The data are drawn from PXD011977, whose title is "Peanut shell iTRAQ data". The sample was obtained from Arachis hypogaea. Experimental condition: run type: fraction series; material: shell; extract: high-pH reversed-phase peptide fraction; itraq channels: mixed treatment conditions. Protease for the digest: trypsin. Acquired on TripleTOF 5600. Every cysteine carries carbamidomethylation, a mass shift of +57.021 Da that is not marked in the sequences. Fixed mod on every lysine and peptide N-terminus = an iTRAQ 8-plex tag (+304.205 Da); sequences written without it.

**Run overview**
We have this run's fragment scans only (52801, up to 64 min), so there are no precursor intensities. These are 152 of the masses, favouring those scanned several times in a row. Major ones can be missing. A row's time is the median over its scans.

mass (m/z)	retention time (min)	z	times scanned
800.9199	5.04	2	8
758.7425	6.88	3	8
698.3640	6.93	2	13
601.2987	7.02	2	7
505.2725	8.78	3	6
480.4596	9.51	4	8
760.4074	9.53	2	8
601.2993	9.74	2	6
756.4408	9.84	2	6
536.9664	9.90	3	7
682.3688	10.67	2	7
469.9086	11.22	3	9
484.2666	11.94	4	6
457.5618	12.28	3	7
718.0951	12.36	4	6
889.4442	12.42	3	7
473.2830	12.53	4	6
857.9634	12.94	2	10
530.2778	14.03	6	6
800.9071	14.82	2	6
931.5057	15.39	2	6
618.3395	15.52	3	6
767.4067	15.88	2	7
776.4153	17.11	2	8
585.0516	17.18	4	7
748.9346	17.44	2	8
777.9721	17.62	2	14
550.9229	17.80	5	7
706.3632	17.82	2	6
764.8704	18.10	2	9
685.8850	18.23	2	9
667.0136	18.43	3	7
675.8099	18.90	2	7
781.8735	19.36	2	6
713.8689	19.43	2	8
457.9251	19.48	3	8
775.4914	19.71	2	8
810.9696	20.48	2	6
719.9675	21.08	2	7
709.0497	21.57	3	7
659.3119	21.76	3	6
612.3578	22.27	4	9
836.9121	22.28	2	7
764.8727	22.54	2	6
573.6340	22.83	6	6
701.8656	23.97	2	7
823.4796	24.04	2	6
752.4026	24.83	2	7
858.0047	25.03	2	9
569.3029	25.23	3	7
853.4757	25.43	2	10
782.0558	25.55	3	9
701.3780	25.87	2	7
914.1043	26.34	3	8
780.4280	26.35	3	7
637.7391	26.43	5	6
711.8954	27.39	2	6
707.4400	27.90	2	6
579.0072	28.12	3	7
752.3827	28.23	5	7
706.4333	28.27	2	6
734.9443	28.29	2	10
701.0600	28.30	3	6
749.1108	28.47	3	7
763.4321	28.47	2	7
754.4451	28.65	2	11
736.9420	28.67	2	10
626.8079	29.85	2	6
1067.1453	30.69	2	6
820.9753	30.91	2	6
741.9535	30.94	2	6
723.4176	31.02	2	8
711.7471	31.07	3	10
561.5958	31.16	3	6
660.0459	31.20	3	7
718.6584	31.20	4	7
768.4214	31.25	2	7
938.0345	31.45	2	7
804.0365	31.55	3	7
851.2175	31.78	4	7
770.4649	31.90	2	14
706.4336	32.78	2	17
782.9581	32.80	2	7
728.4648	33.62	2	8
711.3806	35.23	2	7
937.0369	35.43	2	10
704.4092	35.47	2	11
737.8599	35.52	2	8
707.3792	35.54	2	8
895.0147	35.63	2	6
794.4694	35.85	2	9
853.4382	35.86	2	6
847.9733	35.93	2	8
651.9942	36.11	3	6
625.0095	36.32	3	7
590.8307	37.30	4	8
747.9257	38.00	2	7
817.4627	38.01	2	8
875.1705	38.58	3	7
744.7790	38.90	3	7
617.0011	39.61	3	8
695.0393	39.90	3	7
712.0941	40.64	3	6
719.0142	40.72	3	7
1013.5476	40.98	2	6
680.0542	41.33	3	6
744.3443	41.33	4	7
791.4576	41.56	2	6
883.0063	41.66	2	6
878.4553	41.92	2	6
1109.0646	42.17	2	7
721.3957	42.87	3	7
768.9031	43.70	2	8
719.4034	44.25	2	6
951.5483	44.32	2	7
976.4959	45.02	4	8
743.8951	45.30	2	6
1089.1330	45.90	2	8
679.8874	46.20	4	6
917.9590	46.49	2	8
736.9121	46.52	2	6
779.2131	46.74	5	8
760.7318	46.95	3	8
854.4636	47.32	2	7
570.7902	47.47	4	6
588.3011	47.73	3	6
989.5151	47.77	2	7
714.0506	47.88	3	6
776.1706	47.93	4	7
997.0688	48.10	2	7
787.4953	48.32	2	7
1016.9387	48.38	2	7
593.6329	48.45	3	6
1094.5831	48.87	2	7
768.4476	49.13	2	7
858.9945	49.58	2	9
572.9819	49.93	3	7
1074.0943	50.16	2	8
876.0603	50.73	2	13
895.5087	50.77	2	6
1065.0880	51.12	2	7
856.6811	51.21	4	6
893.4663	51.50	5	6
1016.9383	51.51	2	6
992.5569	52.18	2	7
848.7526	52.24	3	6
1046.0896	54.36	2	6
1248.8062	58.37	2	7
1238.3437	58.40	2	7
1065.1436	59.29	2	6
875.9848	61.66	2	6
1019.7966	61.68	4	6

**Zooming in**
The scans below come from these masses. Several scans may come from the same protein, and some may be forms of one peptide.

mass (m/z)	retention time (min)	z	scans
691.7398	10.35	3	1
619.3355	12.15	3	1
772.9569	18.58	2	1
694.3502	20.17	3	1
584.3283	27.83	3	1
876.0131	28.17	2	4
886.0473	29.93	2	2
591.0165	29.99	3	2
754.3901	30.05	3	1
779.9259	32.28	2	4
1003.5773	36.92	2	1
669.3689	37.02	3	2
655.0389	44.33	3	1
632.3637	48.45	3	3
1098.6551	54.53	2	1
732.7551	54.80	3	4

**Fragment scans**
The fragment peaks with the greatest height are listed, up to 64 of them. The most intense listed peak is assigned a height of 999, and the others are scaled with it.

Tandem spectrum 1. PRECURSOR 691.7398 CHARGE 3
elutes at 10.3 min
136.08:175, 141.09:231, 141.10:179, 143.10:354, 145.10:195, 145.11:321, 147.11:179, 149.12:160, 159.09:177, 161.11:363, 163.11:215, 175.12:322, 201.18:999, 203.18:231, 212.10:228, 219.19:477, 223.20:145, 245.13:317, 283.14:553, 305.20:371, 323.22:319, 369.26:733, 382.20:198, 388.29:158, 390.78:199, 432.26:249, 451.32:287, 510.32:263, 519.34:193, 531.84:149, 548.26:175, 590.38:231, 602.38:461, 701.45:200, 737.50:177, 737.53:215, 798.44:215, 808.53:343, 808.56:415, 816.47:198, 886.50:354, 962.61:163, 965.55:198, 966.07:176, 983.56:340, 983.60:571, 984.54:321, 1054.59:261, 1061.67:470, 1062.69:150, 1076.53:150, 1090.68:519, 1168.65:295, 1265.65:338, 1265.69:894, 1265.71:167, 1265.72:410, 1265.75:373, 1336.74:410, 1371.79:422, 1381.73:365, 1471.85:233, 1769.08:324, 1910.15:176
Peak labels:
* 175.12 = y1
* 432.26 = y4
* 886.50 = y9
* 983.56 = y10
* 1054.59 = y11
* 1168.65 = y13
* 1265.69 = y14
* 1336.74 = y15
* 737.50 = b1
* 369.26 = b1^2+
* 808.56 = b2
* 962.61 = b4
* 510.32 = b5^2+
* 1090.68 = b6
* 245.13 = y2-17
* 798.44 = y8-17
* 965.55 = y10-18
* 1062.69 = a6
* 212.10 = int(PGG)
* 283.14 = int(PAN)
Leading candidate: KAPGGAPANVAVGISR (99%)
Source protein: fructokinase (Ahy_A07g032155, A0A445C634)

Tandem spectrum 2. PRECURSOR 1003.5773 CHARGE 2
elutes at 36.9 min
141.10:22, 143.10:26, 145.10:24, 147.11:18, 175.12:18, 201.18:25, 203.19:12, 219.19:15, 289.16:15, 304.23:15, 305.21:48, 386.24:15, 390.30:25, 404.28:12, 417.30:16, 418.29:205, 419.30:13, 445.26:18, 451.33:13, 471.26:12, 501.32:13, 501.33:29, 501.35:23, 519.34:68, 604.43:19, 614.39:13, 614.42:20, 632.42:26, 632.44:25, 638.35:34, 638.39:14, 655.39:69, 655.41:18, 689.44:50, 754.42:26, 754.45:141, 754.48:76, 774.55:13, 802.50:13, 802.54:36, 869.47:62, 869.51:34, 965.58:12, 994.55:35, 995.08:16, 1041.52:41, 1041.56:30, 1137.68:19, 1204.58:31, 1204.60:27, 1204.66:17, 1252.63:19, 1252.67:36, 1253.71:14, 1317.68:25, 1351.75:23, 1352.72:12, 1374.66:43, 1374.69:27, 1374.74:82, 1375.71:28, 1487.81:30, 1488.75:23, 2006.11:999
Peak labels:
* 175.12 = y1
* 289.16 = y2
* 655.39 = y6
* 754.45 = y7
* 869.47 = y8
* 1041.52 = y10
* 1204.60 = y11
* 1317.68 = y12
* 1374.69 = y13
* 1487.81 = y14
* 418.29 = b1
* 519.34 = b2
* 632.44 = b3
* 689.44 = b4
* 802.54 = b5
* 965.58 = b6
* 1252.67 = b9
* 1351.75 = b10
* 638.35 = y6-17
* 501.33 = b2-18
* 614.42 = b3-18
* 390.30 = a1
* 604.43 = a3
* 994.55 = p-18^2+
* 2006.11 = p
* 305.21 = whole tag
Leading candidate: ITIGLYGDDVPIGVNR (99%)
Source protein: PPIase cyclophilin-type domain-containing protein (Ahy_B03g065517, A0A445A1Y7)

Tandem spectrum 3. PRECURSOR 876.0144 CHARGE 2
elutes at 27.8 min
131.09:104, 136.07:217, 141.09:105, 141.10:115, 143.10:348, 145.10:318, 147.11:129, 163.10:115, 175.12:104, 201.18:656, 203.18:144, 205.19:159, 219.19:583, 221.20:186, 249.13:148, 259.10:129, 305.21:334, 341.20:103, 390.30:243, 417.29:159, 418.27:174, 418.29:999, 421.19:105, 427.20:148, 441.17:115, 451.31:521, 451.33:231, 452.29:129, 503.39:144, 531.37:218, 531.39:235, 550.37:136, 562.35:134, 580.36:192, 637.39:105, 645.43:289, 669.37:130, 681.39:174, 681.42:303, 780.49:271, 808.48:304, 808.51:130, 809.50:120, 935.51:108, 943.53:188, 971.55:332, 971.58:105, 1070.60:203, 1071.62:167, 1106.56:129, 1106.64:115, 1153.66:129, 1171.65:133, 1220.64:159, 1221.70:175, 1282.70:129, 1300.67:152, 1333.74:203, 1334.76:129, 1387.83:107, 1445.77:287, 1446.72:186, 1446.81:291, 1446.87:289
Peak labels:
* 451.31 = y1
* 580.36 = y2
* 780.49 = y4
* 943.53 = y5
* 1220.64 = y7
* 1333.74 = y8
* 418.29 = b1
* 645.43 = b3
* 808.48 = b4
* 971.55 = b5
* 1070.60 = b6
* 1171.65 = b7
* 562.35 = y2-18
* 1153.66 = b7-18
* 1282.70 = b8-18
* 390.30 = a1
* 503.39 = a2
* 441.17 = int(NYY)
* 136.07 = Y immonium
* 305.21 = whole tag
Leading candidate: LINYYVTEK (99%)
Source protein: Sedoheptulose-1,7-bisphosphatase, chloroplastic (Ahy_A07g032659, A0A445C7I8)

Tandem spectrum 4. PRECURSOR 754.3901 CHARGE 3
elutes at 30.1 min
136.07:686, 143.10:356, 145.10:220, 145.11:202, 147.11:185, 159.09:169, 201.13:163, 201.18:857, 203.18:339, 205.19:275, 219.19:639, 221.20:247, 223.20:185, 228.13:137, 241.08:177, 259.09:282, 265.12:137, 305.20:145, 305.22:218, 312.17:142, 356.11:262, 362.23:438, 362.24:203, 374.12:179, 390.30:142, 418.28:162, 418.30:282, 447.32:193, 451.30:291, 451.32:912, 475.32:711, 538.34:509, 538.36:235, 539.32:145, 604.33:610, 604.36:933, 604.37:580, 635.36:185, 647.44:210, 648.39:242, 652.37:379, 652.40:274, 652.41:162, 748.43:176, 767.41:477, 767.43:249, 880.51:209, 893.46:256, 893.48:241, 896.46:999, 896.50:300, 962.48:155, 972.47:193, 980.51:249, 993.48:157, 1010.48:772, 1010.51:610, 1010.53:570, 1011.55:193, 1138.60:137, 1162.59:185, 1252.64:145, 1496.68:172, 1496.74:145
Peak labels:
* 451.32 = y1
* 538.36 = y2
* 652.40 = y3
* 880.51 = y5
* 1138.60 = y7
* 362.23 = b1
* 475.32 = b2
* 604.36 = b3
* 767.43 = b4
* 896.46 = b5
* 1010.51 = b6
* 1252.64 = b8
* 1496.68 = b10
* 635.36 = y3-17
* 993.48 = b6-17
* 447.32 = a2
* 356.11 = int(EED-18)
* 374.12 = int(EED)
* 136.07 = Y immonium
Leading candidate: GLEYENIEEDLNSK (99%)
Source protein: glutathione transferase (Ahy_B05g077981, A0A444Z619)
Probably co-isolated: LTEMNSISVYSSPVK [z=3] - y3 647.44, b3 648.39, b5 893.48, b6 980.51

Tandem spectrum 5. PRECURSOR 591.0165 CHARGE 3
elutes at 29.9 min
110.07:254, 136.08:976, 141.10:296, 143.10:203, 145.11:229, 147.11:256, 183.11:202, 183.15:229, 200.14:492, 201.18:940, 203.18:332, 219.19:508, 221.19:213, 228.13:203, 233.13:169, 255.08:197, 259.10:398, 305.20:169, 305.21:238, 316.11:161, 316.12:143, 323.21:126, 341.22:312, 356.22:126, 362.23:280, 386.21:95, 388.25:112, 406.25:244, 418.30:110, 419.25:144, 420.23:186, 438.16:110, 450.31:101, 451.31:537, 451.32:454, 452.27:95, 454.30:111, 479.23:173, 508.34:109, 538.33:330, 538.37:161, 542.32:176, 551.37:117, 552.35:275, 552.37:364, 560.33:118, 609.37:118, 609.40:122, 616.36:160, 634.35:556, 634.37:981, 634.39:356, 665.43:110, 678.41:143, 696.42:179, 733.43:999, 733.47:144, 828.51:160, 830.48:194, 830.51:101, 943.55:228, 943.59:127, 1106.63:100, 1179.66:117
Peak labels:
* 451.32 = y1
* 552.37 = y2
* 828.51 = y4
* 406.25 = b1
* 634.37 = b3
* 733.43 = b4
* 830.48 = b5
* 943.59 = b6
* 1106.63 = b7
* 616.36 = b3-18
* 136.08 = Y immonium
Leading candidate: TLDVPIYITK (99%)
Source protein: Coatomer subunit alpha (Ahy_A08g040049, A0A445BY27)

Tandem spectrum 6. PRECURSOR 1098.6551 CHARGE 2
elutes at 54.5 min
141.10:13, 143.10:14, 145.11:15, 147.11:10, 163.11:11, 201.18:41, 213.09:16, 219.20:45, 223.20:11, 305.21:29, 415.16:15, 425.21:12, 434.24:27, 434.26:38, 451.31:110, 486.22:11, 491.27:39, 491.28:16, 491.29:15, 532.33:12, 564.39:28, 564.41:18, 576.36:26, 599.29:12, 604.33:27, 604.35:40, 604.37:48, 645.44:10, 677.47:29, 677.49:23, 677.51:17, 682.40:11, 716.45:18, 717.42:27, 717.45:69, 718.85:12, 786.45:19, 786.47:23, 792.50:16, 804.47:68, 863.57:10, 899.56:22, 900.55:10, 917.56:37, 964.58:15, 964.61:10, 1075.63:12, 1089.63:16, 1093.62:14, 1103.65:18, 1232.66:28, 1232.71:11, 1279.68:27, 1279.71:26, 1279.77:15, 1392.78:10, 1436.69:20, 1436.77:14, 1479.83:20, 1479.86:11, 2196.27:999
Peak labels:
* 451.31 = y1
* 564.41 = y2
* 677.49 = y3
* 964.61 = y6
* 1093.62 = y7
* 1279.71 = y8
* 1392.78 = y9
* 1479.83 = y10
* 434.26 = b1
* 491.28 = b2
* 604.37 = b3
* 717.45 = b4
* 804.47 = b5
* 917.56 = b6
* 1103.65 = b7
* 1232.66 = b8
* 1075.63 = y7-18
* 786.47 = b5-18
* 899.56 = b6-18
* 576.36 = a3
* 1089.63 = p-18^2+
* 2196.27 = p
* 305.21 = whole tag
Leading candidate: EGILSIWETADIIK (99%)
Source protein: fructokinase (Ahy_A07g032155, A0A445C634)

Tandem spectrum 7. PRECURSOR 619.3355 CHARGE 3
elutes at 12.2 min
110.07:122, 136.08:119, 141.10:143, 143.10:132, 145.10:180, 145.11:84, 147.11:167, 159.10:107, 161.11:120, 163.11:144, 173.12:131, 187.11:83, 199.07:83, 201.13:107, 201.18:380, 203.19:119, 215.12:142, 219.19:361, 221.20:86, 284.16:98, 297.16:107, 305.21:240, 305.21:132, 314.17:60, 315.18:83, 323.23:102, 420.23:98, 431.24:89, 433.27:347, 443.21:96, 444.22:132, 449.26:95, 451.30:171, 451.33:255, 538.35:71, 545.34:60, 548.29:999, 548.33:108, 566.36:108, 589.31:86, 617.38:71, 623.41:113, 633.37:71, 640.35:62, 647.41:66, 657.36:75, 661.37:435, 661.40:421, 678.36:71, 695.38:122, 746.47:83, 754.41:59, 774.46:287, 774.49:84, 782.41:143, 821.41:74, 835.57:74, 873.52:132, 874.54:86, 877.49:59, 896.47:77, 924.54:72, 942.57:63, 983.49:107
Peak labels:
* 451.33 = y1
* 695.38 = y3
* 782.41 = y4
* 896.47 = y5
* 983.49 = y6
* 433.27 = b1
* 548.29 = b2
* 661.37 = b3
* 774.46 = b4
* 548.33 = y2-18
* 678.36 = y3-17
* 942.57 = b6-18
* 746.47 = a4
* 305.21 = whole tag
Leading candidate: QDIIVSNSEDK (99%)
Source protein: Coatomer subunit alpha (Ahy_A08g040049, A0A445BY27)

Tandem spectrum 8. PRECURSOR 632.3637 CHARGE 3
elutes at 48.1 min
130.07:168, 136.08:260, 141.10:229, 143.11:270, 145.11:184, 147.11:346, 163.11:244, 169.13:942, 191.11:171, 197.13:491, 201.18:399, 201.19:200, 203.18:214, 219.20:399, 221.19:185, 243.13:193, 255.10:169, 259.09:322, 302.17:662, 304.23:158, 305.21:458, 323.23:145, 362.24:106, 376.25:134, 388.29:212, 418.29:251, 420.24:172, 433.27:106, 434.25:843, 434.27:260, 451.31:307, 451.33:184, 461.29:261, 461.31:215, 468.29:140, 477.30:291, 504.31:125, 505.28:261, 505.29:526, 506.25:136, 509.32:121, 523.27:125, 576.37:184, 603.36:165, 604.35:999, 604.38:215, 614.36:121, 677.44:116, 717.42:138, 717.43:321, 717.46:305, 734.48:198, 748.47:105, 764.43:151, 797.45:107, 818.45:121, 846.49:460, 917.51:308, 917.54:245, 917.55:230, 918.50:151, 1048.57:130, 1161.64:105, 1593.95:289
Peak labels:
* 302.17 = y3
* 734.48 = y4
* 434.25 = b1
* 505.29 = b2
* 604.35 = b3
* 717.43 = b4
* 846.49 = b5
* 917.51 = b6
* 1048.57 = b7
* 1161.64 = b8
* 1593.95 = b9
* 477.30 = a2
* 576.37 = a3
* 748.47 = int(AMLK)
* 305.21 = whole tag
Leading candidate: EAVLEAMLKPVS (99%)
Source protein: fructokinase (Ahy_A07g032155, A0A445C634)

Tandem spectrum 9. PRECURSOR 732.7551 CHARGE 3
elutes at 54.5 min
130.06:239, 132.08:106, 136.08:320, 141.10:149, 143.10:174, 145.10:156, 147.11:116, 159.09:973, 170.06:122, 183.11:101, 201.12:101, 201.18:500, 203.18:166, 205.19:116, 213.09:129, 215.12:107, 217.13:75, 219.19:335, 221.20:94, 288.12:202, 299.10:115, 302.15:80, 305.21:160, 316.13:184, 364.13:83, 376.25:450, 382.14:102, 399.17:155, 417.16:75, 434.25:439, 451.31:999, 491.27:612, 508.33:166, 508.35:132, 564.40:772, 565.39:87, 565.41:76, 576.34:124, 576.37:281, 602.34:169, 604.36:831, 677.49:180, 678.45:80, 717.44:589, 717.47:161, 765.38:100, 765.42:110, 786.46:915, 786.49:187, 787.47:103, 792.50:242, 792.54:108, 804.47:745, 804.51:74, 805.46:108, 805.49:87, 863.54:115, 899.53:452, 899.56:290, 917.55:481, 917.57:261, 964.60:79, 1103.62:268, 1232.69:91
The same neutral mass as scan 6, in a different charge state and at about the same time. Shared peaks include that scan's b4, b5, b6, b8, y1, y2, y3 and y6.
Peak labels:
* 451.31 = y1
* 564.40 = y2
* 677.49 = y3
* 792.50 = y4
* 863.54 = y5
* 964.60 = y6
* 434.25 = b1
* 491.27 = b2
* 604.36 = b3
* 717.44 = b4
* 804.47 = b5
* 917.57 = b6
* 1103.62 = b7
* 1232.69 = b8
* 786.46 = b5-18
* 899.56 = b6-18
* 576.37 = a3
* 183.11 = int(LS-18)
* 201.12 = int(LS)
* 288.12 = int(TAD)
* 316.13 = int(WE)
* 159.09 = W immonium
* 305.21 = whole tag
Leading candidate: EGILSIWETADIIK (99%)
Source protein: fructokinase (Ahy_A07g032155, A0A445C634)

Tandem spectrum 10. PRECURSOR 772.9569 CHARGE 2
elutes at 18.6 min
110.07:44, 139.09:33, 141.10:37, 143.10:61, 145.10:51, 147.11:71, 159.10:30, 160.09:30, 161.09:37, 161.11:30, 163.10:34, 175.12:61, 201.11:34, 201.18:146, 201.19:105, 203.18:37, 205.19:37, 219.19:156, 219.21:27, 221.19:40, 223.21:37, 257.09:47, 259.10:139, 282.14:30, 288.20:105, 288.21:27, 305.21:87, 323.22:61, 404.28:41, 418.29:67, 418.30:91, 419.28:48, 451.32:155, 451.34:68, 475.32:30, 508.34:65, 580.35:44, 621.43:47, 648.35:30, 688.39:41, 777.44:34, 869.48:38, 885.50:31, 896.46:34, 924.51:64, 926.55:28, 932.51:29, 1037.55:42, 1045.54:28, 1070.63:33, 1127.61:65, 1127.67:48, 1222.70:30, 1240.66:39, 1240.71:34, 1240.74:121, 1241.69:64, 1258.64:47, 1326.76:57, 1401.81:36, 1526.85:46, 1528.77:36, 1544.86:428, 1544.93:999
Peak labels:
* 451.32 = y1
* 508.34 = y2
* 621.43 = y3
* 926.55 = y6
* 1070.63 = y8
* 418.30 = b1
* 475.32 = b2
* 777.44 = b6
* 924.51 = b7
* 688.39 = b5-18
* 1544.93 = p
* 305.21 = whole tag
Leading candidate: LGGSSAFIGK (90%)
Source protein: fructokinase (Ahy_A07g032155, A0A445C634)

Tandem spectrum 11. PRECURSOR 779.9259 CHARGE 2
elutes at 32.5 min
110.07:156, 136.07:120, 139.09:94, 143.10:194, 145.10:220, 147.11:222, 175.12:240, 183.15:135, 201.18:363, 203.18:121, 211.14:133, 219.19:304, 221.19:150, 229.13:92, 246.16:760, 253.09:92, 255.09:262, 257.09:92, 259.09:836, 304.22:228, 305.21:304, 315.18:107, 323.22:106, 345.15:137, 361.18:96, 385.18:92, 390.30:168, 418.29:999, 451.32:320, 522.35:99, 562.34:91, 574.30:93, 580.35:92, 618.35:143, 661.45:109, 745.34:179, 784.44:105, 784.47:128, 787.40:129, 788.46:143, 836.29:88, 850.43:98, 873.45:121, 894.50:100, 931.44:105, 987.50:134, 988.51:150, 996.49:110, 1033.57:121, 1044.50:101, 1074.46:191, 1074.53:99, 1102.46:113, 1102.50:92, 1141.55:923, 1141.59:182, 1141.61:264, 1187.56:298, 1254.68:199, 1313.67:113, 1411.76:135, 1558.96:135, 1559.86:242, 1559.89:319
Peak labels:
* 175.12 = y1
* 246.16 = y2
* 361.18 = y3
* 745.34 = y7
* 931.44 = y8
* 1044.50 = y9
* 1141.55 = y10
* 418.29 = b1
* 229.13 = y2-17
* 390.30 = a1
* 305.21 = whole tag
Leading candidate: LPLWPSAEN[Deamidated]AR (98%)
Source protein: fructokinase (Ahy_A07g032155, A0A445C634)

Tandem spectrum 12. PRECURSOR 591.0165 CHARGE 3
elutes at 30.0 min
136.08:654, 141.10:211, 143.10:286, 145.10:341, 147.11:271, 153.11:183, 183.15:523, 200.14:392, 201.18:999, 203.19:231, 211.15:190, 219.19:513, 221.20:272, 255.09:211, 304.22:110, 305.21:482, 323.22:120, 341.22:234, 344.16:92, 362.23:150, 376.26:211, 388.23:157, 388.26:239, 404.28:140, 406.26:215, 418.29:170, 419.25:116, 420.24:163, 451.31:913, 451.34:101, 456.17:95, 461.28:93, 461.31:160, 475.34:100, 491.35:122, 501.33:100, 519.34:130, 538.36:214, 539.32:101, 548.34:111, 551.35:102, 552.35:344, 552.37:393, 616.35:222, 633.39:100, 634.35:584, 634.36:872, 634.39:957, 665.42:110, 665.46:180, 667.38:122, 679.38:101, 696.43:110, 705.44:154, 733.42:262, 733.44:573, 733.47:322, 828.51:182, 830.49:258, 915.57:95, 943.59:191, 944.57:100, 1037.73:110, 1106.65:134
The same precursor as scan 5 and at about the same time. Recurring here: that scan's b3, b4, b5, b6, b7, y1, y2 and y4.
Peak labels:
* 451.31 = y1
* 552.37 = y2
* 665.46 = y3
* 828.51 = y4
* 406.26 = b1
* 519.34 = b2
* 634.36 = b3
* 733.44 = b4
* 830.49 = b5
* 943.59 = b6
* 1106.65 = b7
* 501.33 = b2-18
* 616.35 = b3-18
* 491.35 = a2
* 705.44 = a4
* 136.08 = Y immonium
* 305.21 = whole tag
Leading candidate: TLDVPIYITK (99%)
Source protein: Coatomer subunit alpha (Ahy_A08g040049, A0A445BY27)

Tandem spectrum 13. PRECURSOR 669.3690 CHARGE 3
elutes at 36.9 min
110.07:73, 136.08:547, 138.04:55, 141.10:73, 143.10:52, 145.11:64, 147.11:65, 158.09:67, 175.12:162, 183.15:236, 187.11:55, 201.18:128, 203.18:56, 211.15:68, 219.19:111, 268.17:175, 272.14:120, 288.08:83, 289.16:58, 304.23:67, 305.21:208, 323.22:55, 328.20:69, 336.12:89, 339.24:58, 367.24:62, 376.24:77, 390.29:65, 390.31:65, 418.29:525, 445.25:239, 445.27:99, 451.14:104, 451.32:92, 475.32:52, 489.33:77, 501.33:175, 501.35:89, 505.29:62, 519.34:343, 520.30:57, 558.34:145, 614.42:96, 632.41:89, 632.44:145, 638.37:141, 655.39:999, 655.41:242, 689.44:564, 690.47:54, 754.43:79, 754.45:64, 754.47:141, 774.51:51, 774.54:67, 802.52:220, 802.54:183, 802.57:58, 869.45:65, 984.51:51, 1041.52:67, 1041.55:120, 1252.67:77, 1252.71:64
The same neutral mass as scan 2, in a different charge state and at about the same time. Recurring here: that scan's b4, b5, b9, y1, y2, y6, y7 and y10.
Peak labels:
* 175.12 = y1
* 289.16 = y2
* 445.25 = y4
* 558.34 = y5
* 655.39 = y6
* 328.20 = y6^2+
* 754.45 = y7
* 984.51 = y9
* 1041.52 = y10
* 418.29 = b1
* 519.34 = b2
* 632.44 = b3
* 689.44 = b4
* 802.54 = b5
* 1252.67 = b9
* 158.09 = y1-17
* 272.14 = y2-17
* 638.37 = y6-17
* 501.33 = b2-18
* 614.42 = b3-18
* 390.31 = a1
* 774.54 = a5
* 268.17 = int(PIG)
* 288.08 = int(GDD)
* 336.12 = int(YGD)
* 451.14 = int(YGDD)
* 136.08 = Y immonium
* 305.21 = whole tag
Leading candidate: ITIGLYGDDVPIGVNR (99%)
Source protein: PPIase cyclophilin-type domain-containing protein (Ahy_B03g065517, A0A445A1Y7)

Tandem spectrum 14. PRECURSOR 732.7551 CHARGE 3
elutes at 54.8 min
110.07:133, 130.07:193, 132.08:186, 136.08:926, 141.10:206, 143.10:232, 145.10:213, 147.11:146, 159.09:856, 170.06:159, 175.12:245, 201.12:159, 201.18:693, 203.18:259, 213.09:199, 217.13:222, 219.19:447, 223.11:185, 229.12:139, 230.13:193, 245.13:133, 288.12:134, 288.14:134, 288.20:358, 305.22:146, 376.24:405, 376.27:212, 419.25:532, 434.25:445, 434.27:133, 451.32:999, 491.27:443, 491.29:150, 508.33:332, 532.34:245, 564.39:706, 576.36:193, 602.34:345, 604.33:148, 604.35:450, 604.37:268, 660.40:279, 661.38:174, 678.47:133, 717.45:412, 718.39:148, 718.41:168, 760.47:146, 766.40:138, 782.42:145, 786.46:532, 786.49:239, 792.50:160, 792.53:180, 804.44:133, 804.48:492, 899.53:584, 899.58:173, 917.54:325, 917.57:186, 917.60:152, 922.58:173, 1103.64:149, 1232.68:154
The same precursor as scan 9 and at about the same time. Shared peaks include scan 9's b3, b4, b5, b6, b7, b8, y1 and y2.
Peak labels:
* 451.32 = y1
* 564.39 = y2
* 434.25 = b1
* 491.27 = b2
* 604.35 = b3
* 717.45 = b4
* 804.48 = b5
* 917.57 = b6
* 1103.64 = b7
* 1232.68 = b8
* 786.46 = b5-18
* 899.53 = b6-18
* 576.36 = a3
* 288.12 = int(TAD)
* 159.09 = W immonium
Leading candidate: EGILSIWETADIIK (99%)
Source protein: fructokinase (Ahy_A07g032155, A0A445C634)

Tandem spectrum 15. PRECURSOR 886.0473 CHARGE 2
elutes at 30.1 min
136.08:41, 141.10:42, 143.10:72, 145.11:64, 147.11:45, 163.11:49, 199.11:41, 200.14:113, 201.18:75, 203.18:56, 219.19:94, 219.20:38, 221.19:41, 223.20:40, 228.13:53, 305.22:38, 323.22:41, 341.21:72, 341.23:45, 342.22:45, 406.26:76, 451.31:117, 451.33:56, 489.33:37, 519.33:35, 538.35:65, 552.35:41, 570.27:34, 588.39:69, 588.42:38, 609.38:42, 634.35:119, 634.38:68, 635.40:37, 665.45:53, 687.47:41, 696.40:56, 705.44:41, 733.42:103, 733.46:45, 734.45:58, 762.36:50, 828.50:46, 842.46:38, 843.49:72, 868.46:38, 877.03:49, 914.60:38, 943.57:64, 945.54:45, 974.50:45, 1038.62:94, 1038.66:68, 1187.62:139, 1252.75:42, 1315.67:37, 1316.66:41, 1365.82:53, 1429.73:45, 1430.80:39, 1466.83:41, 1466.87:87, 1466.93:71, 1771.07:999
Same neutral mass as scan 5, at another charge and at about the same time. The peaks in common include that scan's b1, b3, b4, y1 and y4.
Peak labels:
* 451.31 = y1
* 552.35 = y2
* 665.45 = y3
* 828.50 = y4
* 1038.66 = y6
* 1252.75 = y8
* 1365.82 = y9
* 406.26 = b1
* 634.38 = b3
* 733.42 = b4
* 943.57 = b6
* 705.44 = a4
* 877.03 = p-18^2+
* 1771.07 = p
* 136.08 = Y immonium
Leading candidate: TLDVPIYITK (90%)
Source protein: Coatomer subunit alpha (Ahy_A08g040049, A0A445BY27)

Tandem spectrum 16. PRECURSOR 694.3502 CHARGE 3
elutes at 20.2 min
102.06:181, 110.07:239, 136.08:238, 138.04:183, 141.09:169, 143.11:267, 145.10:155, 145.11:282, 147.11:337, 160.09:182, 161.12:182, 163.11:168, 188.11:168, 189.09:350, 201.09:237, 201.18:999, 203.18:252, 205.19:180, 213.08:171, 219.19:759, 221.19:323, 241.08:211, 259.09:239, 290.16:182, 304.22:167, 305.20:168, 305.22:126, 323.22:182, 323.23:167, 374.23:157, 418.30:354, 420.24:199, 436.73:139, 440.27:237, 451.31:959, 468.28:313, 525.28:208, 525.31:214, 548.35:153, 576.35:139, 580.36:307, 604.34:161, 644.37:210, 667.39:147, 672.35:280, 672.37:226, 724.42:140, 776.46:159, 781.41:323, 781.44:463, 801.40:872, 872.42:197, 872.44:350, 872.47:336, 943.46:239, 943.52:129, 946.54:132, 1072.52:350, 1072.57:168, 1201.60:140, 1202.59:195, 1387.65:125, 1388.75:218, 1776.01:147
Peak labels:
* 451.31 = y1
* 580.36 = y2
* 667.39 = y3
* 724.42 = y4
* 781.44 = y5
* 468.28 = b1
* 672.37 = b3
* 801.40 = b4
* 872.44 = b5
* 1072.52 = b7
* 440.27 = a1
* 644.37 = a3
* 136.08 = Y immonium
Leading candidate: YGFEAAEEVGGSEK (99%)
Source protein: Translation initiation factor 3 N-terminal domain-containing protein (Ahy_B09g094616, A0A444XCD0)

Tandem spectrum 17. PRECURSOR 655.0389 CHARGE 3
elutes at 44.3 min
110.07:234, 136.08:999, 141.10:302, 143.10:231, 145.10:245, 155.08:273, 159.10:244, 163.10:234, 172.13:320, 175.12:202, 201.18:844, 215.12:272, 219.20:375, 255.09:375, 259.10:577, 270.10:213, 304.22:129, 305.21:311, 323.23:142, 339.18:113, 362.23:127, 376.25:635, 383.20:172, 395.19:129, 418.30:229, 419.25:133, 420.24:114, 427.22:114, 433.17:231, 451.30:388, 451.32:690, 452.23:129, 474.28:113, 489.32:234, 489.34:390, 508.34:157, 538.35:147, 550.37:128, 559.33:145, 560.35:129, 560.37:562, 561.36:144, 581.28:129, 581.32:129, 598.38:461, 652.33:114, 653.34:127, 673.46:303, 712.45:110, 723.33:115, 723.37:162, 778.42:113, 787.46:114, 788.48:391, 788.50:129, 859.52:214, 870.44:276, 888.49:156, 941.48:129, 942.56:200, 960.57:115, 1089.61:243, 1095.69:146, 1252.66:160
Peak labels:
* 451.32 = y1
* 598.38 = y2
* 376.25 = b1
* 489.34 = b2
* 560.37 = b3
* 673.46 = b4
* 788.48 = b5
* 859.52 = b6
* 960.57 = b7
* 1089.61 = b8
* 1252.66 = b9
* 942.56 = b7-18
* 136.08 = Y immonium
Leading candidate: AIAIDATEYIFK (99%)
Source protein: Coatomer subunit alpha (Ahy_A08g040049, A0A445BY27)

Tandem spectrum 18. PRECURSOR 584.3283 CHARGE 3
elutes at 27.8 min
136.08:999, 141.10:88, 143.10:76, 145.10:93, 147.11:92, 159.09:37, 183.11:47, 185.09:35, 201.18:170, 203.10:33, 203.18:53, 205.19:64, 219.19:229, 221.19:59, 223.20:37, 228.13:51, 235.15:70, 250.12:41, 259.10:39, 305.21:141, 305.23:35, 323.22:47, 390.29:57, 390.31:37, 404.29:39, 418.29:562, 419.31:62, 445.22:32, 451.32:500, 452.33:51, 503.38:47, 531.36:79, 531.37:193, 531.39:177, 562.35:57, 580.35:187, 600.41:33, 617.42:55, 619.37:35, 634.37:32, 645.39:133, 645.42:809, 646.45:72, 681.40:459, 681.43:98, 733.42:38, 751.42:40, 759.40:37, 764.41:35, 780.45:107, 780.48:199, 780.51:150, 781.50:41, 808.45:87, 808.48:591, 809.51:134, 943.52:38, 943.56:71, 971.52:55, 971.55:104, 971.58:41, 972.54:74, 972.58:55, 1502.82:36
Same neutral mass as scan 3, at another charge and at about the same time. The peaks in common include that scan's b1, b3, b4, b5, y1, y2, y4 and y5.
Peak labels:
* 451.32 = y1
* 580.35 = y2
* 681.40 = y3
* 780.48 = y4
* 943.52 = y5
* 418.29 = b1
* 531.37 = b2
* 645.42 = b3
* 808.48 = b4
* 971.55 = b5
* 562.35 = y2-18
* 390.29 = a1
* 503.38 = a2
* 617.42 = a3
* 228.13 = int(IN)
* 136.08 = Y immonium
* 305.21 = whole tag
Leading candidate: LINYYVTEK (99%)
Source protein: Sedoheptulose-1,7-bisphosphatase, chloroplastic (Ahy_A07g032659, A0A445C7I8)

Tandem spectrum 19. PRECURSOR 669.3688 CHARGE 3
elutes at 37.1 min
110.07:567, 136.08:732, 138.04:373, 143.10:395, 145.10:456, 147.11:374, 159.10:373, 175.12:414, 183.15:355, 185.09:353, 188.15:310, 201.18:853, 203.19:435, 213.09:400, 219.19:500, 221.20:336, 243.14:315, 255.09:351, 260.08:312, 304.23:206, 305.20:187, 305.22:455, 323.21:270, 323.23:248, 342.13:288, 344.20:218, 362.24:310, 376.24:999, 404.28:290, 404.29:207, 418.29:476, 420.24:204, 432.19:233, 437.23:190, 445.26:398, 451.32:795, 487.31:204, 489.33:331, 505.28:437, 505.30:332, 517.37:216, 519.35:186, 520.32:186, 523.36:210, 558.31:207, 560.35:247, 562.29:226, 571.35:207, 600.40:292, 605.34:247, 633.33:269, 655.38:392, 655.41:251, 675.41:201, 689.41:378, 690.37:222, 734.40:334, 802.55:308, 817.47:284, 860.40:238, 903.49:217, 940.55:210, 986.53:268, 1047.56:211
The same precursor as scan 13 and at about the same time. Recurring here: scan 13's b1, b5, y1, y4 and y6.
Peak labels:
* 175.12 = y1
* 445.26 = y4
* 655.38 = y6
* 418.29 = b1
* 519.35 = b2
* 802.55 = b5
* 136.08 = Y immonium
* 305.22 = whole tag
Leading candidate: ITIGLYGDDVPIGVNR (65%)
Source protein: PPIase cyclophilin-type domain-containing protein (Ahy_B03g065517, A0A445A1Y7), if the peptide is right

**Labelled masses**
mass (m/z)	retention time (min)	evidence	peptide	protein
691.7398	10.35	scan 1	KAPGGAPANVAVGISR	fructokinase (A0A445C634)
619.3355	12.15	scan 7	QDIIVSNSEDK	Coatomer subunit alpha (A0A445BY27)
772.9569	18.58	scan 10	LGGSSAFIGK	fructokinase (A0A445C634)
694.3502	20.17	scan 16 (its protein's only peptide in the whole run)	YGFEAAEEVGGSEK	Translation initiation factor 3 N-terminal domain-containing protein (A0A444XCD0) (rests on one peptide)
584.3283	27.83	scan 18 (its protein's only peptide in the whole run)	LINYYVTEK	Sedoheptulose-1,7-bisphosphatase, chloroplastic (A0A445C7I8) (rests on one peptide)
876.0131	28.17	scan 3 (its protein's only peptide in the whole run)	LINYYVTEK	Sedoheptulose-1,7-bisphosphatase, chloroplastic (A0A445C7I8) (rests on one peptide)
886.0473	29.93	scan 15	TLDVPIYITK	Coatomer subunit alpha (A0A445BY27)
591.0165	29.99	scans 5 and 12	TLDVPIYITK	Coatomer subunit alpha (A0A445BY27)
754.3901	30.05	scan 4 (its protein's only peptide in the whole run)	GLEYENIEEDLNSK	glutathione transferase (A0A444Z619) (rests on one peptide)
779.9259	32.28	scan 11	LPLWPSAEN[Deamidated]AR	fructokinase (A0A445C634)
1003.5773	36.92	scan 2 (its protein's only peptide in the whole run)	ITIGLYGDDVPIGVNR	PPIase cyclophilin-type domain-containing protein (A0A445A1Y7) (rests on one peptide)
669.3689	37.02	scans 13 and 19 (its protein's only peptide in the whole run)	ITIGLYGDDVPIGVNR	PPIase cyclophilin-type domain-containing protein (A0A445A1Y7) (rests on one peptide)
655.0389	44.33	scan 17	AIAIDATEYIFK	Coatomer subunit alpha (A0A445BY27)
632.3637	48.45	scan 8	EAVLEAMLKPVS	fructokinase (A0A445C634)
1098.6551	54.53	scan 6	EGILSIWETADIIK	fructokinase (A0A445C634)
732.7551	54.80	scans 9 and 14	EGILSIWETADIIK	fructokinase (A0A445C634)

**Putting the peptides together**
- Scans 1, 6, 8, 9, 10, 11 and 14: 5 peptides of fructokinase (Ahy_A07g032155, A0A445C634). These scans cover residues 97-122, 235-259 and 377-388 of its 388 residues.
- Scans 5, 7, 12, 15 and 17: 3 peptides of Coatomer subunit alpha (Ahy_A08g040049, A0A445BY27). These scans cover residues 260-270, 566-575 and 592-603 of its 1219 residues.